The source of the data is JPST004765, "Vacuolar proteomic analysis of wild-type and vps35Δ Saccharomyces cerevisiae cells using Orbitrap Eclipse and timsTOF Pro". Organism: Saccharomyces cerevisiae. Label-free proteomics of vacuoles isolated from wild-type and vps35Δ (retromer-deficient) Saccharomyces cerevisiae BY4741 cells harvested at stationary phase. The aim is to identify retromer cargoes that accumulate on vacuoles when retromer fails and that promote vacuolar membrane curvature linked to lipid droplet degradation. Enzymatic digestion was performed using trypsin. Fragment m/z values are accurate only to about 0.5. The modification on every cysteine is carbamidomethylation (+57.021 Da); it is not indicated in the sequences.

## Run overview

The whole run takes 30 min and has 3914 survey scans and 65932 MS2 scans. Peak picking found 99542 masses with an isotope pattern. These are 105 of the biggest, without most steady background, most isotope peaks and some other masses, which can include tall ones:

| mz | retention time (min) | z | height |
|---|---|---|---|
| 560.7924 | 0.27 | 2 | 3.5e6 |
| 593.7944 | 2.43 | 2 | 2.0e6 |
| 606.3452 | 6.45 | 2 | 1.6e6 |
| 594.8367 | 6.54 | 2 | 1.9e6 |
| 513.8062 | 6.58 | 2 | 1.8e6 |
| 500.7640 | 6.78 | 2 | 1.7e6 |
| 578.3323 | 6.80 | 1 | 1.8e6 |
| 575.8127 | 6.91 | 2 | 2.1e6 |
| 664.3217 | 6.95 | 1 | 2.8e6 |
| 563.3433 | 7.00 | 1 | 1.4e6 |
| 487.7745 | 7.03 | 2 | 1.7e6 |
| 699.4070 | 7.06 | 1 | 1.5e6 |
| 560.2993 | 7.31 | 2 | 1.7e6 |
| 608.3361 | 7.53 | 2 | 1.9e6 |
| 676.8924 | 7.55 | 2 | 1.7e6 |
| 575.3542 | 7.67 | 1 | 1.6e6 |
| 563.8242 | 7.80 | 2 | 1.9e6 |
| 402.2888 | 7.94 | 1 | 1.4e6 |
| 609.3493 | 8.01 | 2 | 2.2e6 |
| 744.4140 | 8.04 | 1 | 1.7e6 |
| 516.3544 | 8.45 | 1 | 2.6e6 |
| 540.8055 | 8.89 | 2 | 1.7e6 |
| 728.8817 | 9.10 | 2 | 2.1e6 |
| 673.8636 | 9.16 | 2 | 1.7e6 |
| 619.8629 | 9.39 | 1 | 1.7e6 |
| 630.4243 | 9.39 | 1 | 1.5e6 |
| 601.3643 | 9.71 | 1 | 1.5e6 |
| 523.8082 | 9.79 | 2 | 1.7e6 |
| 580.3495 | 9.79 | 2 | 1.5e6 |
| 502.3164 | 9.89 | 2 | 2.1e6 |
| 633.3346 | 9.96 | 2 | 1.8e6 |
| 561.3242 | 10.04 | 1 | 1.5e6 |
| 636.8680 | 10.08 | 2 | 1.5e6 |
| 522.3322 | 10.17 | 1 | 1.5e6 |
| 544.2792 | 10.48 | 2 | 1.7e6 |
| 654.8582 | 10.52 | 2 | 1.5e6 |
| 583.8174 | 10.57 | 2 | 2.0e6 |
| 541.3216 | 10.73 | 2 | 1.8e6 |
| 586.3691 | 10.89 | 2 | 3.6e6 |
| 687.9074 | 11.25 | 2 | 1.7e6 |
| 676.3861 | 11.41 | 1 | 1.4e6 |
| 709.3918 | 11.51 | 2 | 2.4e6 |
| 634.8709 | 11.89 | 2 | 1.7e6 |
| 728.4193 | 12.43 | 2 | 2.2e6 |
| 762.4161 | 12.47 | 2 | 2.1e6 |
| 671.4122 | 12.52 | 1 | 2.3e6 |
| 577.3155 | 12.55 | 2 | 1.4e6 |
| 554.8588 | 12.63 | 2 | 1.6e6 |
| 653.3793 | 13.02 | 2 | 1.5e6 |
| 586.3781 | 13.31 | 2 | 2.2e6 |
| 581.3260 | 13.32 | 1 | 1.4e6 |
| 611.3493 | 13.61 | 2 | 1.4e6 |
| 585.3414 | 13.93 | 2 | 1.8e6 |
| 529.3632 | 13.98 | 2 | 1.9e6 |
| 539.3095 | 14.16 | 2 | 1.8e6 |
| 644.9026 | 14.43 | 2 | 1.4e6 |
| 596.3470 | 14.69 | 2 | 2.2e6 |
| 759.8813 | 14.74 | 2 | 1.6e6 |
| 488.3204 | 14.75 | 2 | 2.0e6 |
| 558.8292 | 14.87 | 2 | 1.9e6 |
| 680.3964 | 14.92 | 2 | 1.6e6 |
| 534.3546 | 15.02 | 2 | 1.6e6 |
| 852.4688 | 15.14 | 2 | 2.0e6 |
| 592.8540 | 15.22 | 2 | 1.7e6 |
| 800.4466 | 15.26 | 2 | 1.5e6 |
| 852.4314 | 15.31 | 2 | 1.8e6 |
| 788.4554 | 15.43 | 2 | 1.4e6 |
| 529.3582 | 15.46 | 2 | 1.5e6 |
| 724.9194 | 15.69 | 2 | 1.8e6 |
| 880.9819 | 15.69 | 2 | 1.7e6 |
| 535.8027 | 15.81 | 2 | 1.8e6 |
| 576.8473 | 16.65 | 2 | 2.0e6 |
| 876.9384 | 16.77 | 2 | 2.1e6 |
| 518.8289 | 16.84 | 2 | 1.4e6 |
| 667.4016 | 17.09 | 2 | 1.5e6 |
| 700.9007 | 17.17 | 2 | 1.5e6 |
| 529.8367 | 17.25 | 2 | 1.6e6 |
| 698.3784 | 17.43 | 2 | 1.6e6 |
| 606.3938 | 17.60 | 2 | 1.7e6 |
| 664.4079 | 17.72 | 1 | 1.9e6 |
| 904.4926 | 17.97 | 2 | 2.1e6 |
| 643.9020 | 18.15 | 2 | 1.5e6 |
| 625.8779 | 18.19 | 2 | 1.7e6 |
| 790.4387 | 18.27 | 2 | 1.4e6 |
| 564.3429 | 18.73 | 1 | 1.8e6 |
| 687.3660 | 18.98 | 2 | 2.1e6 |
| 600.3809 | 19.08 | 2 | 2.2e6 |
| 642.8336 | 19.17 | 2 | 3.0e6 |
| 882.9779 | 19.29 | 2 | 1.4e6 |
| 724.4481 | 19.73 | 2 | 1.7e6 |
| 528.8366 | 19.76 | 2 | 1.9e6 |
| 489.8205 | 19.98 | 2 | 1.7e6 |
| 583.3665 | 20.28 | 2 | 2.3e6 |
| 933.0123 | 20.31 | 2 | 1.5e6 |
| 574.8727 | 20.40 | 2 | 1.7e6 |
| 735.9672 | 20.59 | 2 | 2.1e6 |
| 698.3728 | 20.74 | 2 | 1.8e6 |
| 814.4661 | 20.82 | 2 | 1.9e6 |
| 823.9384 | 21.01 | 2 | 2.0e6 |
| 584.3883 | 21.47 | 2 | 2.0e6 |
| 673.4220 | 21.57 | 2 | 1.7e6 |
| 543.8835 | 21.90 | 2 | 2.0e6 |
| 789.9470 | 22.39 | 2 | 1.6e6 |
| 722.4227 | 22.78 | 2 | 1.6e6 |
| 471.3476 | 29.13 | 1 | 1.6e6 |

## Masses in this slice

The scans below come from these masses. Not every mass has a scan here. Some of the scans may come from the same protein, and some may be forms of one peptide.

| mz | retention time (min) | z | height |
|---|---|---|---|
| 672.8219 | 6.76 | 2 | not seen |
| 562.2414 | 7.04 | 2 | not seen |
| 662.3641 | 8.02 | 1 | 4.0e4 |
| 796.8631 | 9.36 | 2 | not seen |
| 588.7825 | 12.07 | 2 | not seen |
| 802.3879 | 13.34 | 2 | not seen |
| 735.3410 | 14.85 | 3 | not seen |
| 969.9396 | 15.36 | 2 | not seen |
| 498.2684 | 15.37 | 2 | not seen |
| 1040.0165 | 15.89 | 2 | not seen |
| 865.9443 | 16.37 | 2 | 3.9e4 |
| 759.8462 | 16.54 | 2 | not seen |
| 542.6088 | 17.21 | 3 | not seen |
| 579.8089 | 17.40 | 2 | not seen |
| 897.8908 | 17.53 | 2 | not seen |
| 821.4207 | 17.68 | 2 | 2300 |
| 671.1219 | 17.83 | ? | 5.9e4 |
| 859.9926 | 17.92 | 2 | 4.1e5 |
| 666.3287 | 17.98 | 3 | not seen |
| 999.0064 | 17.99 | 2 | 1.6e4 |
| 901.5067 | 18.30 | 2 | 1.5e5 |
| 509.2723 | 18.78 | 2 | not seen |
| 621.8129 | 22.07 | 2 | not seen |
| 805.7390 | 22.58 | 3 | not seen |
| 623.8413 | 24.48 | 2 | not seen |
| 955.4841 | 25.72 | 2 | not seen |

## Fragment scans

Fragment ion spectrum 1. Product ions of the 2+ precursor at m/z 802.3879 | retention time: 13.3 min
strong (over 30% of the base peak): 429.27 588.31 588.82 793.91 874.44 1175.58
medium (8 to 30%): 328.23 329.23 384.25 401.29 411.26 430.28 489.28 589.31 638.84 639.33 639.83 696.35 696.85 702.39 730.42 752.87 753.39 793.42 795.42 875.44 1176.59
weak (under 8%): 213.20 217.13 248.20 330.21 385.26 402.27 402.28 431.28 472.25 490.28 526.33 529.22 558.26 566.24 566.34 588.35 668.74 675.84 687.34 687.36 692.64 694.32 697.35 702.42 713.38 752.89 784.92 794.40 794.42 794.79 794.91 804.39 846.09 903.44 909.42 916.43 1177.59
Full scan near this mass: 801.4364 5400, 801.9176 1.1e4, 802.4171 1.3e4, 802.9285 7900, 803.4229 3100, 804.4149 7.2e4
Peptide: VIDTPGFGDNVNNNK (confident)
Assignments: 213.20 is b2, 328.23 is b3, 401.29 is a4, 411.26 is b4-H2O, 429.27 is b4, 430.28 is b4 isotope, 472.25 is y4-NH3, 489.28 is y4, 490.28 is y4 isotope, 526.33 is b5, 566.34 is b6-NH3, 588.31 is y5, 638.84 is y12^2, 696.35 is y13^2, 702.39 is y6, 730.42 is b7, 752.87 is y14^2, 793.42 is precursor-H2O^2, 874.44 is y8, 875.44 is y8 isotope, 1175.58 is y11, 1176.59 is y11 isotope

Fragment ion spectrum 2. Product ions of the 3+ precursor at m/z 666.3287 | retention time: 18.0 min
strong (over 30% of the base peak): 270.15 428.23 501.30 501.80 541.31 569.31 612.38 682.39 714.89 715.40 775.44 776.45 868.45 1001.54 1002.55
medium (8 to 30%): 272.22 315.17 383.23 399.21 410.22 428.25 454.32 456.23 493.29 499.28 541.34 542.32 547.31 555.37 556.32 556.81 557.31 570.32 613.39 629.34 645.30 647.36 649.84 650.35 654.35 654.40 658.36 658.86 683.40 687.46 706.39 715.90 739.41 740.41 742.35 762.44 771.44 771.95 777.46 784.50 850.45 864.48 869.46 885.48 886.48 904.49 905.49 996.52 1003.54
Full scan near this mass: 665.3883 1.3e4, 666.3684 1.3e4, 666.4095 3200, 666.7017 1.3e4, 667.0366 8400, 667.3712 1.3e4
Peptide: GPDWLLGEQPEYGTGHIK (confident)
Assignments: 270.15 is b3, 428.25 is a4, 454.32 is y4, 456.23 is b4, 501.30 is y9^2, 541.34 is a5, 547.31 is b10^2, 555.37 is y5, 569.31 is b5, 570.32 is b5 isotope, 612.38 is y6, 613.39 is y6 isotope, 654.40 is a6, 658.36 is y12^2, 682.39 is b6, 683.40 is b6 isotope, 714.89 is y13^2, 739.41 is b7, 771.44 is y14^2, 775.44 is y7, 776.45 is y7 isotope, 850.45 is b8-H2O, 864.48 is y15^2, 868.45 is b8, 904.49 is y8, 905.49 is y8 isotope, 996.52 is b9, 1001.54 is y9, 1002.55 is y9 isotope

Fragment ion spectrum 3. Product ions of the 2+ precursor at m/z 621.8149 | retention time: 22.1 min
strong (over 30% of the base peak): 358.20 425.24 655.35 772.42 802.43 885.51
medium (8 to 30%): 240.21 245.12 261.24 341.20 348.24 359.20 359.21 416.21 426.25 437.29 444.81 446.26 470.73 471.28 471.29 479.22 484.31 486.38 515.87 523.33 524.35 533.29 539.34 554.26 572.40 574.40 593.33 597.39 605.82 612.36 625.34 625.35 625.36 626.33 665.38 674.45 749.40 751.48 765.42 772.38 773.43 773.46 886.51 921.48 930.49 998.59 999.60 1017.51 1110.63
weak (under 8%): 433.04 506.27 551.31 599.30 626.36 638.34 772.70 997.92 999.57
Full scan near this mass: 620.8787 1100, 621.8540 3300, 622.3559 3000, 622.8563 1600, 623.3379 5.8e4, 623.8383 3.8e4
Peptide: DELLFSLYDK (confident)
Assignments: 245.12 is b2, 358.20 is b3, 425.24 is y3, 471.29 is b4, 625.34 is y5, 772.42 is y6, 885.51 is y7, 886.51 is y7 isotope, 998.59 is y8, 999.57 is y8 isotope, 1110.63 is y9-NH3

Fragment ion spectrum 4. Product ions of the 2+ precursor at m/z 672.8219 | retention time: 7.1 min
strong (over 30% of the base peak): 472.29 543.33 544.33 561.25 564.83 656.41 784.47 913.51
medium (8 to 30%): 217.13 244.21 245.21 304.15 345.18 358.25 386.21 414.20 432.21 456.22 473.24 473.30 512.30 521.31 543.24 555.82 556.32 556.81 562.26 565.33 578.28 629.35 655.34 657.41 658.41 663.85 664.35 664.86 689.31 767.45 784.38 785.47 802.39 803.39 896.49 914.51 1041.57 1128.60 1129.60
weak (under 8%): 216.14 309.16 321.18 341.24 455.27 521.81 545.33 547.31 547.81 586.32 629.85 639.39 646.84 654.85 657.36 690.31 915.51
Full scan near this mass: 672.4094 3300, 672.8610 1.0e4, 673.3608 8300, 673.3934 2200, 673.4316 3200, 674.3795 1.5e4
Peptide: SESQEQLANNPK (confident)
Assignments: 217.13 is b2, 244.21 is y2, 304.15 is b3, 341.24 is y3-NH3, 358.25 is y3, 414.20 is b4-H2O, 432.21 is b4, 455.27 is y4-NH3, 472.29 is y4, 473.24 is y4 isotope, 521.31 is y9^2, 543.33 is y5, 561.25 is b5, 562.26 is b5 isotope, 564.83 is y10^2, 629.35 is y11^2, 639.39 is y6-NH3, 656.41 is y6, 657.36 is y6 isotope, 663.85 is precursor-H2O^2, 689.31 is b6, 690.31 is b6 isotope, 767.45 is y7-NH3, 784.47 is y7, 785.47 is y7 isotope, 802.39 is b7, 896.49 is y8-NH3, 913.51 is y8, 914.51 is y8 isotope, 1041.57 is y9, 1128.60 is y10

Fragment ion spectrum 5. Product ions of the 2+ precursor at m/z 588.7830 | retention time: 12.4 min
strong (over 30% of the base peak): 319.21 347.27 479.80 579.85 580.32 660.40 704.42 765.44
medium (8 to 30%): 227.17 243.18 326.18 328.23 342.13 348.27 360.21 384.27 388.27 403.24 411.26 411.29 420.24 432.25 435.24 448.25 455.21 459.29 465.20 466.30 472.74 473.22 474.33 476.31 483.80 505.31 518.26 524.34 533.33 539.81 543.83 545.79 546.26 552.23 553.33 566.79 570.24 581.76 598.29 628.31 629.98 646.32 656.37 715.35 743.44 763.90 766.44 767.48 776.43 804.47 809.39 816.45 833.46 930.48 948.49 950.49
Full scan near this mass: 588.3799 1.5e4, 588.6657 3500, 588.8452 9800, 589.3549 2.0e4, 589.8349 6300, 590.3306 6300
Peptide: EVDEDLELSK (probable)
Assignments: 326.18 is b3-H2O, 347.27 is y3, 455.21 is b4-H2O, 459.29 is y4-NH3, 473.22 is b4, 476.31 is y4, 570.24 is b5-H2O, 579.85 is precursor-H2O^2, 704.42 is y6, 833.46 is y7, 948.49 is y8

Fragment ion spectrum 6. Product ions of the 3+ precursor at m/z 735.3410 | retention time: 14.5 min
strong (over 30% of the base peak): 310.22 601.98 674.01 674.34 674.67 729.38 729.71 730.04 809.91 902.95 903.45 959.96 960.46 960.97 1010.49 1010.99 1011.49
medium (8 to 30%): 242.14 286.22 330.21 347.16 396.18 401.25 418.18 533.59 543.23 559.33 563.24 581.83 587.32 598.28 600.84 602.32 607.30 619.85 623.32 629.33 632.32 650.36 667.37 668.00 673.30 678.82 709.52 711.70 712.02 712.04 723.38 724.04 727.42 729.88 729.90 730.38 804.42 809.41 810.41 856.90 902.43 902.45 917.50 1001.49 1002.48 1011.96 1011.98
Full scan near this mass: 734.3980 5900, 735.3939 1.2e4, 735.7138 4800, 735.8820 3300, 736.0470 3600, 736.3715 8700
Peptide: ALTDWCASHSSAIHDEIYK (confident)
Assignments: 286.22 is b3, 310.22 is y2, 401.25 is b4, 581.83 is y10^2, 587.32 is b5, 601.98 is y15^3, 650.36 is y11^2 or y5-NH3, 667.37 is y5, 674.34 is y17^3, 804.42 is y6, 809.41 is y14^2, 902.45 is y15^2, 917.50 is y7, 959.96 is y16^2, 1010.49 is y17^2

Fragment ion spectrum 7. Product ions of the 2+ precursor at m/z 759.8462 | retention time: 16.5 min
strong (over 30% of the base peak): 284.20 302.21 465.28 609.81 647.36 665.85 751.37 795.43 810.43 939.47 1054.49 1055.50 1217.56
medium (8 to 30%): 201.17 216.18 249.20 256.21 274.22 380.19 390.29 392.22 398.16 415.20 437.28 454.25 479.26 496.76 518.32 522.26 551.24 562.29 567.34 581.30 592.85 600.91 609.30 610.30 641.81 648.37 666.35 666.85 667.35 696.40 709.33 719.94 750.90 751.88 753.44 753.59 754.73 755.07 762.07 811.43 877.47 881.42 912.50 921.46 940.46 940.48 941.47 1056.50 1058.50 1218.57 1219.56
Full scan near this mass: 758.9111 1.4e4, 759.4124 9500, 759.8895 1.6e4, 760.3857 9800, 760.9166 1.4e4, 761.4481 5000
Peptide: TSIYDEYEEELK (confident)
Assignments: 274.22 is a3, 284.20 is b3-H2O, 302.21 is b3, 437.28 is a4, 465.28 is b4, 518.32 is y4, 562.29 is b5-H2O, 609.30 is y9^2, 647.36 is y5, 648.37 is y5 isotope, 665.85 is y10^2, 709.33 is b6, 750.90 is precursor-H2O^2, 810.43 is y6, 811.43 is y6 isotope, 921.46 is y7-H2O, 939.47 is y7, 940.46 is y7 isotope, 1054.49 is y8, 1055.50 is y8 isotope, 1217.56 is y9, 1218.57 is y9 isotope

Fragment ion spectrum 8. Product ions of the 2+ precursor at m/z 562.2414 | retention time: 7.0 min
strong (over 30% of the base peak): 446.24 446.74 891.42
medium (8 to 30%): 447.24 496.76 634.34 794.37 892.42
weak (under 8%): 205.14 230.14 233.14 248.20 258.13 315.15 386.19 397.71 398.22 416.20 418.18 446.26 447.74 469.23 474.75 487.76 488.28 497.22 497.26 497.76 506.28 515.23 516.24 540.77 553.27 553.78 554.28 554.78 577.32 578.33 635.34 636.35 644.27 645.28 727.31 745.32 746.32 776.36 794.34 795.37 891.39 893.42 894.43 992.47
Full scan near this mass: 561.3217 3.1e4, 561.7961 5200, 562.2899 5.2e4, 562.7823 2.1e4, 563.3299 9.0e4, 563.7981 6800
Peptide: MTPCGAEETK (confident)
Assignments: 205.14 is a2, 233.14 is b2, 248.20 is y2, 446.24 is y8^2, 488.28 is y4-H2O, 496.76 is y9^2, 506.28 is y4, 553.27 is precursor-H2O^2, 577.32 is y5, 634.34 is y6, 635.34 is y6 isotope, 776.36 is y7-H2O, 794.37 is y7, 795.37 is y7 isotope, 891.42 is y8, 892.42 is y8 isotope, 992.47 is y9

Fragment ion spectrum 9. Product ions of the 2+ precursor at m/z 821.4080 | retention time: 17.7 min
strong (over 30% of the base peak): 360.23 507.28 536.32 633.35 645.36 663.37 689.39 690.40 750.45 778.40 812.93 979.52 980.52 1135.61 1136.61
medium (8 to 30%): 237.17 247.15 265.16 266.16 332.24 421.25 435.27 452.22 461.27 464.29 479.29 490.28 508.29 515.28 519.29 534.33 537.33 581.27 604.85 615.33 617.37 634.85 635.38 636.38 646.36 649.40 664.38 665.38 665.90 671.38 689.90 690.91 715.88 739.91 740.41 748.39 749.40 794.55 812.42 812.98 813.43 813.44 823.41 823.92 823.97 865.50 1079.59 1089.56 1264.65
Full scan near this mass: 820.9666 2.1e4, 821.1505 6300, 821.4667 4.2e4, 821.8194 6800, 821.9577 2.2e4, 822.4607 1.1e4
Peptide: YTIEGVDNTINQFK (confident)
Assignments: 237.17 is a2, 247.15 is b2-H2O, 265.16 is b2, 360.23 is b3-H2O, 479.29 is a4, 490.28 is y8^2 or b4-NH3, 507.28 is b4, 508.29 is b4 isotope, 519.29 is y4-NH3, 536.32 is y4, 537.33 is y4 isotope, 635.38 is a6, 645.36 is b6-H2O, 646.36 is b6-H2O isotope, 649.40 is y5, 663.37 is b6, 664.38 is b6 isotope, 689.39 is y12^2, 739.91 is y13^2, 750.45 is y6, 778.40 is b7, 812.42 is precursor-H2O^2, 979.52 is y8, 980.52 is y8 isotope, 1089.56 is b10-NH3, 1135.61 is y10, 1136.61 is y10 isotope, 1264.65 is y11

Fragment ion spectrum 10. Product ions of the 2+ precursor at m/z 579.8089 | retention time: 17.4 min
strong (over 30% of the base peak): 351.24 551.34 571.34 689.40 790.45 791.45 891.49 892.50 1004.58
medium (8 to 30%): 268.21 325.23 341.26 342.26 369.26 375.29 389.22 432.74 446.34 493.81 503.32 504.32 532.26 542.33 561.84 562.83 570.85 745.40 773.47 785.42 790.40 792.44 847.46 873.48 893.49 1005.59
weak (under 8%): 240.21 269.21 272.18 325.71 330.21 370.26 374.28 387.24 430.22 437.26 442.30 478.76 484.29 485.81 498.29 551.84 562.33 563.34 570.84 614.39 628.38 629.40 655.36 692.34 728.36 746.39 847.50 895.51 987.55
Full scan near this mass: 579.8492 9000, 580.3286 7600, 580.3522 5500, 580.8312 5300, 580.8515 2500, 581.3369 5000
Peptide: GPLTTWENLK (confident)
Assignments: 240.21 is a3, 268.21 is b3, 341.26 is a4, 351.24 is b4-H2O, 369.26 is b4, 374.28 is y3, 442.30 is a5, 446.34 is y7^2, 493.81 is y8-H2O^2, 503.32 is y4, 504.32 is y4 isotope, 542.33 is y9-H2O^2, 551.34 is y9^2, 570.85 is precursor-H2O^2, 628.38 is a6, 689.40 is y5, 773.47 is y6-NH3, 785.42 is b7, 790.45 is y6, 791.45 is y6 isotope, 873.48 is y7-H2O, 891.49 is y7, 892.50 is y7 isotope, 987.55 is y8-NH3, 1004.58 is y8, 1005.59 is y8 isotope

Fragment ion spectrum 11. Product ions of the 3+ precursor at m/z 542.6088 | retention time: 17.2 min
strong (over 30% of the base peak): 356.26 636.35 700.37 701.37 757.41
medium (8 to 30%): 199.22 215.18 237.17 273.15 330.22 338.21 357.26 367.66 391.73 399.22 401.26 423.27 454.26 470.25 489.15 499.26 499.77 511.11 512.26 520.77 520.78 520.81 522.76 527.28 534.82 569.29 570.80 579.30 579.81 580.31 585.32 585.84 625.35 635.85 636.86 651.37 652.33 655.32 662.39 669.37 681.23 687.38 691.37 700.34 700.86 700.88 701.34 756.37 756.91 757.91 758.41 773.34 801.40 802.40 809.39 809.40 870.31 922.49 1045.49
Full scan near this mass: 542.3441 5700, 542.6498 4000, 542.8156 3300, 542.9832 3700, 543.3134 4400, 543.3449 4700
Peptide: ILEILNECHDELK (probable)
Assignments: 199.22 is a2, 338.21 is b3-H2O, 356.26 is b3, 357.26 is b3 isotope, 401.26 is y6^2, 522.76 is y8^2, 579.30 is y9^2, 635.85 is y10^2, 700.37 is y11^2, 756.91 is y12^2, 801.40 is y6, 802.40 is y6 isotope

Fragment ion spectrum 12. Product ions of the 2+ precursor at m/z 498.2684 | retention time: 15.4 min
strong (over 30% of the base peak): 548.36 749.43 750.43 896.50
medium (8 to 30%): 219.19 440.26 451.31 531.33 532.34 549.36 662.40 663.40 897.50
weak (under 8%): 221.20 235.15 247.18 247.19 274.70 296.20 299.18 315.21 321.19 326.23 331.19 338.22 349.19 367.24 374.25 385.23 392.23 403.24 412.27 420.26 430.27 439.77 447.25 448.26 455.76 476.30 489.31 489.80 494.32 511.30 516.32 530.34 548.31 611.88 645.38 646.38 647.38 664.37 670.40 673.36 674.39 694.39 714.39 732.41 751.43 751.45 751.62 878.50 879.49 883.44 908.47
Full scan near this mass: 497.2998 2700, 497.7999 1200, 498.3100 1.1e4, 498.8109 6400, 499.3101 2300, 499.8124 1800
Peptide: VFSNPLYR (confident)
Assignments: 219.19 is a2, 247.18 is b2, 274.70 is y4^2, 338.22 is y2, 420.26 is a4, 430.27 is b4-H2O, 448.26 is b4, 451.31 is y3, 489.31 is precursor-H2O^2, 530.34 is y4-H2O, 531.33 is y4-NH3, 548.36 is y4, 549.36 is y4 isotope, 645.38 is y5-NH3, 646.38 is y5-NH3 isotope, 662.40 is y5, 732.41 is y6-NH3, 749.43 is y6, 750.43 is y6 isotope, 878.50 is y7-H2O, 879.49 is y7-NH3, 896.50 is y7, 897.50 is y7 isotope

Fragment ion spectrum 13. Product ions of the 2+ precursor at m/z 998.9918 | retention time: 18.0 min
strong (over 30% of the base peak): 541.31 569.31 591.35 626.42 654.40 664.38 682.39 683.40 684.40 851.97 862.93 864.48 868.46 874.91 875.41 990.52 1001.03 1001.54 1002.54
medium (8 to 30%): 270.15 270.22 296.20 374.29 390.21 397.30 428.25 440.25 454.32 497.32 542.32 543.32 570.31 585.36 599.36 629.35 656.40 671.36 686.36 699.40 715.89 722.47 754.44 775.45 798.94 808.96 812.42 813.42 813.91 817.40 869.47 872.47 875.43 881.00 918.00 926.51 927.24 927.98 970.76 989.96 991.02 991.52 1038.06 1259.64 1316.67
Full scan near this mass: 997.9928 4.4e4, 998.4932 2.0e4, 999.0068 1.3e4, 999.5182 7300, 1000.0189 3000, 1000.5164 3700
The same neutral mass as scan 2, at another charge and at about the same time. The peaks in common include that scan's b3, b5, b6, b8, y4, y7, y9 and y15^2.
Peptide: GPDWLLGEQPEYGTGHIK (confident)
Assignments: 270.22 is b3, 397.30 is y3, 428.25 is a4, 454.32 is y4, 541.31 is a5, 569.31 is b5, 570.31 is b5 isotope, 654.40 is a6, 664.38 is b6-H2O, 682.39 is b6, 775.45 is y7, 864.48 is y15^2, 868.46 is b8, 869.47 is b8 isotope, 970.76 is y17^2, 989.96 is precursor-H2O^2, 1001.54 is y9, 1002.54 is y9 isotope

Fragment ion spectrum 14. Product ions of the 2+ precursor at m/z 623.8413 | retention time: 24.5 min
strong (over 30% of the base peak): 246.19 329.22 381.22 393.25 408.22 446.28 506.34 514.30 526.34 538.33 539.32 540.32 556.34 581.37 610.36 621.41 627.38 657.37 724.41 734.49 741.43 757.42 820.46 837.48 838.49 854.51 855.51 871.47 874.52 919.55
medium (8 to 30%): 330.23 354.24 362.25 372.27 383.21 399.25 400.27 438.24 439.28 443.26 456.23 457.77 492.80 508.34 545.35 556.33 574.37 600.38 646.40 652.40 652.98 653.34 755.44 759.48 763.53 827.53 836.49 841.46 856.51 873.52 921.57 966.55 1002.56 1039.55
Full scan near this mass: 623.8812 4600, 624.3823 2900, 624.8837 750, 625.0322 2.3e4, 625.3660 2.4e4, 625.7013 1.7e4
Peptide: GAVTNLANLFVQ (confident)
Assignments: 246.19 is y2, 329.22 is b4, 393.25 is y3, 443.26 is b5, 506.34 is y4, 538.33 is b6-H2O, 556.34 is b6, 627.38 is b7, 741.43 is b8, 836.49 is b9-H2O, 854.51 is b9, 855.51 is b9 isotope, 1002.56 is y9-NH3

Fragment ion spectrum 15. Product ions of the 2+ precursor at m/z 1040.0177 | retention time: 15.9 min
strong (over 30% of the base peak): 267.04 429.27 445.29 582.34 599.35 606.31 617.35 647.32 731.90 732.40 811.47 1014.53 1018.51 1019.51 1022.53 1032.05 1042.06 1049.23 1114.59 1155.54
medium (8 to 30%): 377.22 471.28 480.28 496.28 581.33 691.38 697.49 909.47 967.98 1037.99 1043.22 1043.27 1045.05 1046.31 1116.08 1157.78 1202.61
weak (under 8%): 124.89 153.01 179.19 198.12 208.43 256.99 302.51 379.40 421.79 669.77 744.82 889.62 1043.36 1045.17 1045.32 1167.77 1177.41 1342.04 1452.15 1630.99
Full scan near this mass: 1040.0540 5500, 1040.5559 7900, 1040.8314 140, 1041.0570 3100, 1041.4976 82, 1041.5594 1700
Peptide: DILSSTPPLHPSEVTEDNK (probable)
Assignments: 429.27 is b4, 599.35 is b6-H2O, 606.31 is y5, 617.35 is b6, 731.90 is y13^2, 811.47 is b8, 1018.51 is y9, 1019.51 is y9 isotope, 1155.54 is y10

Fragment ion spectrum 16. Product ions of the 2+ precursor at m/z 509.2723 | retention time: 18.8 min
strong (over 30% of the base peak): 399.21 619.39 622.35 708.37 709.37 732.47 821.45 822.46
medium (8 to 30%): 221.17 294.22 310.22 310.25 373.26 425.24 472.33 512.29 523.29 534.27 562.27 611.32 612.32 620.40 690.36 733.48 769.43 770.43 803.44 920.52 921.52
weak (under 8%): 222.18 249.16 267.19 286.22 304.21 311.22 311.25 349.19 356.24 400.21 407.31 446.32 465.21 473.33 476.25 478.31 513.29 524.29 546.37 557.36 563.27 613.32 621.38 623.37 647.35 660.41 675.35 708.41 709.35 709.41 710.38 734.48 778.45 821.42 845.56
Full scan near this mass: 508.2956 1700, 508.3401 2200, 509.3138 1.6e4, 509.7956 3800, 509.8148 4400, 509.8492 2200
Peptide: PVLPWDYK (confident)
Assignments: 310.22 is y2 or b3, 407.31 is b4, 425.24 is y3, 611.32 is y4, 612.32 is y4 isotope, 690.36 is b6-H2O or y5-H2O, 708.37 is y5, 803.44 is y6-H2O, 821.45 is y6, 822.46 is y6 isotope, 920.52 is y7

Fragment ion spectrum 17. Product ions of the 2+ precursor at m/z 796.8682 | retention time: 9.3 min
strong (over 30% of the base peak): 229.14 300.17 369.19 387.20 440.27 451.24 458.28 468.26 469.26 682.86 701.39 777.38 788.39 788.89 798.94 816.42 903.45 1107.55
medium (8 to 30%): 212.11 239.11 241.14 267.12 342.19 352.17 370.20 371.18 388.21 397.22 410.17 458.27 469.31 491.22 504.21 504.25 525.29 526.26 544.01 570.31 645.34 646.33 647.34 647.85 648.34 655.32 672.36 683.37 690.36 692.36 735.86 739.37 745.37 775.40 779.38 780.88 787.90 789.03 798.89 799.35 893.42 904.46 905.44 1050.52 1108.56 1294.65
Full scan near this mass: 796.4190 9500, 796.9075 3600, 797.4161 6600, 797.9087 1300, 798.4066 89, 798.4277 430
Peptide: NNASVGFSN[+0.9840]GSVSSHK (confident)
Assignments: 212.11 is b2-NH3, 229.14 is b2, 300.17 is b3, 369.19 is b4-H2O, 387.20 is b4, 388.21 is b4 isotope, 440.27 is y4-H2O, 458.28 is y4, 468.26 is b5-H2O, 525.29 is b6-H2O, 672.36 is b7-H2O, 682.86 is y14^2, 690.36 is b7, 701.39 is y7, 777.38 is b8, 787.90 is precursor-H2O^2, 799.35 is y8-NH3, 816.42 is y8, 903.45 is y9, 904.46 is y9 isotope, 1050.52 is y10, 1107.55 is y11, 1108.56 is y11 isotope

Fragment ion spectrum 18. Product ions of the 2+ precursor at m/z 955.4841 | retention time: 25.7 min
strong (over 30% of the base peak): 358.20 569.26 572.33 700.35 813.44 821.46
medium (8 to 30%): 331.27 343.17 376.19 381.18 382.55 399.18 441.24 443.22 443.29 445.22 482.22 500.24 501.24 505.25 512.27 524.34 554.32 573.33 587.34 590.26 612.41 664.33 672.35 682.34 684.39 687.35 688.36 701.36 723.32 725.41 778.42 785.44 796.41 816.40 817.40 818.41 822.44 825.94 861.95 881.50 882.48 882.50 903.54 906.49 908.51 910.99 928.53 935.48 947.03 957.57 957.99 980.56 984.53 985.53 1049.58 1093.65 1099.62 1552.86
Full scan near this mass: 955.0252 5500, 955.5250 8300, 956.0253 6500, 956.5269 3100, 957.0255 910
Peptide: GPEDTSLLLYPDFMAIK (confident)
Assignments: 331.27 is y3, 381.18 is b4-H2O, 399.18 is b4, 482.22 is b5-H2O, 500.24 is b5, 569.26 is b6-H2O, 587.34 is b6, 672.35 is a7, 682.34 is b7-H2O, 700.35 is b7, 785.44 is a8, 813.44 is b8, 821.46 is y7, 822.44 is y7 isotope, 908.51 is b9-H2O, 984.53 is y8

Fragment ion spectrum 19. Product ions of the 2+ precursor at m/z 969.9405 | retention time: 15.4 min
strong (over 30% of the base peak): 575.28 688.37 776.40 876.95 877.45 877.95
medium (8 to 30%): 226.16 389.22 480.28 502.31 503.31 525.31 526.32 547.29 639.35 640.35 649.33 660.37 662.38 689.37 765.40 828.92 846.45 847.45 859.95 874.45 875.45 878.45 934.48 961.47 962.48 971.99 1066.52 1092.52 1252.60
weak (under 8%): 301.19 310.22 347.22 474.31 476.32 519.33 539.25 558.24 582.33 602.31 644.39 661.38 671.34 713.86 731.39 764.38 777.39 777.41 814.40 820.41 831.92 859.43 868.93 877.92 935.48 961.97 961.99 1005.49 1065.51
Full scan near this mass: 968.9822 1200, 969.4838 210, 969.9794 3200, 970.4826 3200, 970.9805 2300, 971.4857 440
Peptide: GEPQYLWMSAHGGGSAYK (confident)
Assignments: 310.22 is y2, 525.31 is y5, 547.29 is a5, 558.24 is b5-NH3, 575.28 is b5, 582.33 is y6, 639.35 is y7, 660.37 is a6, 671.34 is b6-NH3, 688.37 is b6, 689.37 is b6 isotope, 764.38 is y14^2, 776.40 is y8, 777.39 is y8 isotope, 846.45 is a7, 847.45 is y9, 874.45 is b7, 876.95 is y16^2, 934.48 is y10, 935.48 is y10 isotope, 1005.49 is b8, 1065.51 is y11, 1092.52 is b9

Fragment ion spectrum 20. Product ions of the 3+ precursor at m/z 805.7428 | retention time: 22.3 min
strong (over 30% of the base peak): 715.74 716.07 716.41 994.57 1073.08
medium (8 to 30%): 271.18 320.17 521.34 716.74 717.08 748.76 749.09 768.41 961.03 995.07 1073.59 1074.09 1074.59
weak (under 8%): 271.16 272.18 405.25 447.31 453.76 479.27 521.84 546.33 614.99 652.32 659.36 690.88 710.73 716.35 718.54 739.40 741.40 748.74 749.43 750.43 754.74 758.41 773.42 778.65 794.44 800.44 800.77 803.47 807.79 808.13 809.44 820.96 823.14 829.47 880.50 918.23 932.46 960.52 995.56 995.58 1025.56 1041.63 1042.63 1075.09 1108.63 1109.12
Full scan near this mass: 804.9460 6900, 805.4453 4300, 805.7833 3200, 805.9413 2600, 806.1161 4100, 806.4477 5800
Peptide: GNVPQYVIDNSPLLHLYSEEK (probable)
Assignments: 271.18 is b3, 405.25 is y3, 479.27 is b5-NH3, 614.99 is y10^2, 659.36 is b6, 715.74 is y12^2 or y18^3, 741.40 is b7-NH3, 749.09 is y19^3, 758.41 is b7, 768.41 is y6, 829.47 is y14^2, 960.52 is y16^2, 1073.08 is y18^2

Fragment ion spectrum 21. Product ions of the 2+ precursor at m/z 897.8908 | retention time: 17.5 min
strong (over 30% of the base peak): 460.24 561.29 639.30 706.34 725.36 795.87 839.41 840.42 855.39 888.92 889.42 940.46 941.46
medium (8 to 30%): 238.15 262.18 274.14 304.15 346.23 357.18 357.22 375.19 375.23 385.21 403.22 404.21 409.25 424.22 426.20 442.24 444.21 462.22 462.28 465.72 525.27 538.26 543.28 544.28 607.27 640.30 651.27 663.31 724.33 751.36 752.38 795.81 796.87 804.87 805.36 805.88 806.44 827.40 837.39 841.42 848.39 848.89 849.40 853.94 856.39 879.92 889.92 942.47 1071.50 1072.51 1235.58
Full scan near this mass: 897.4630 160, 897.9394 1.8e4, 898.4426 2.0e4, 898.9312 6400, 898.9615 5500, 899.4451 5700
Peptide: VSSEGTYMTSLDDFDK (confident)
Assignments: 262.18 is y2, 274.14 is b3, 375.19 is a4, 385.21 is b4-H2O, 403.22 is b4, 409.25 is y3, 442.24 is b5-H2O, 460.24 is b5, 543.28 is b6-H2O, 544.28 is b6-H2O isotope, 561.29 is b6, 639.30 is y5, 640.30 is y5 isotope, 706.34 is b7-H2O, 724.33 is b7, 752.38 is y6, 804.87 is y14^2, 827.40 is a8, 837.39 is b8-H2O, 839.41 is y7, 840.42 is y7 isotope, 848.39 is y15^2, 855.39 is b8, 856.39 is b8 isotope, 888.92 is precursor-H2O^2, 940.46 is y8, 941.46 is y8 isotope, 1071.50 is y9

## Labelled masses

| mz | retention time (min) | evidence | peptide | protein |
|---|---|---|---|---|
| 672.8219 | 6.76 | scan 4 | SESQEQLANNPK | IES4 |
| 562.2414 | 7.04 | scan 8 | MTPCGAEETK | VPS62 |
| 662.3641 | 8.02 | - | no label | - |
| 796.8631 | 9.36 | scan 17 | NNASVGFSN[+0.9840]GSVSSHK | PTK2 |
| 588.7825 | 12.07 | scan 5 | EVDEDLELSK | MCX1 |
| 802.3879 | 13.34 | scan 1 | VIDTPGFGDNVNNNK | CDC12 |
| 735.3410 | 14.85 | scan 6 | ALTDWCASHSSAIHDEIYK | IOC3 |
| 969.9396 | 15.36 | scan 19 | GEPQYLWMSAHGGGSAYK | VPS62 |
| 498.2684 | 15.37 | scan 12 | VFSNPLYR | IOC3 |
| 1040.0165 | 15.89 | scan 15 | DILSSTPPLHPSEVTEDNK | VPS62 |
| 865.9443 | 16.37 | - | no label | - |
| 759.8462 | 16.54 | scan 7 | TSIYDEYEEELK | IOC3 |
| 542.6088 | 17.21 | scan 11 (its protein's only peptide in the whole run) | ILEILNECHDELK | MED4 (rests on one peptide) |
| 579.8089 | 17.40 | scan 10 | GPLTTWENLK | IOC3 |
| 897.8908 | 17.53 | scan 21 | VSSEGTYMTSLDDFDK | VPS62 |
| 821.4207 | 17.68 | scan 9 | YTIEGVDNTINQFK | IOC3 |
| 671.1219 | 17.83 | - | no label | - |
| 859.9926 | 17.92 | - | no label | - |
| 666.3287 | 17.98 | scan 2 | GPDWLLGEQPEYGTGHIK | VPS62 |
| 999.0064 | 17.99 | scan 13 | GPDWLLGEQPEYGTGHIK | VPS62 |
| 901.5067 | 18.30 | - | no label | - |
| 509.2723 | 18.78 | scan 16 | PVLPWDYK | IES4 |
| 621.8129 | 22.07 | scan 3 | DELLFSLYDK | IOC3 |
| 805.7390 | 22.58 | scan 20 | GNVPQYVIDNSPLLHLYSEEK | VPS62 |
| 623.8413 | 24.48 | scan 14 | GAVTNLANLFVQ | PCK1 |
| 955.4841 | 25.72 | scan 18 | GPEDTSLLLYPDFMAIK | IOC3 |

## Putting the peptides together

- Scans 2, 8, 13, 15, 19, 20 and 21: 6 peptides of Vacuolar protein sorting-associated protein 62 (VPS62, P53285). These scans cover residues 57-75, 81-101, 151-184, 239-256 and 337-346 of its 467 residues.
- Scans 3, 6, 7, 9, 10, 12 and 18: 7 peptides of ISWI one complex protein 3 (IOC3, P43596). These scans cover residues 63-74, 229-245, 279-288, 294-301, 394-412, 432-445 and 499-508 of its 787 residues.
- Scans 4 and 16: 2 peptides of Ino eighty subunit 4 (IES4, Q08561). These scans cover residues 9-20 and 37-44 of its 116 residues.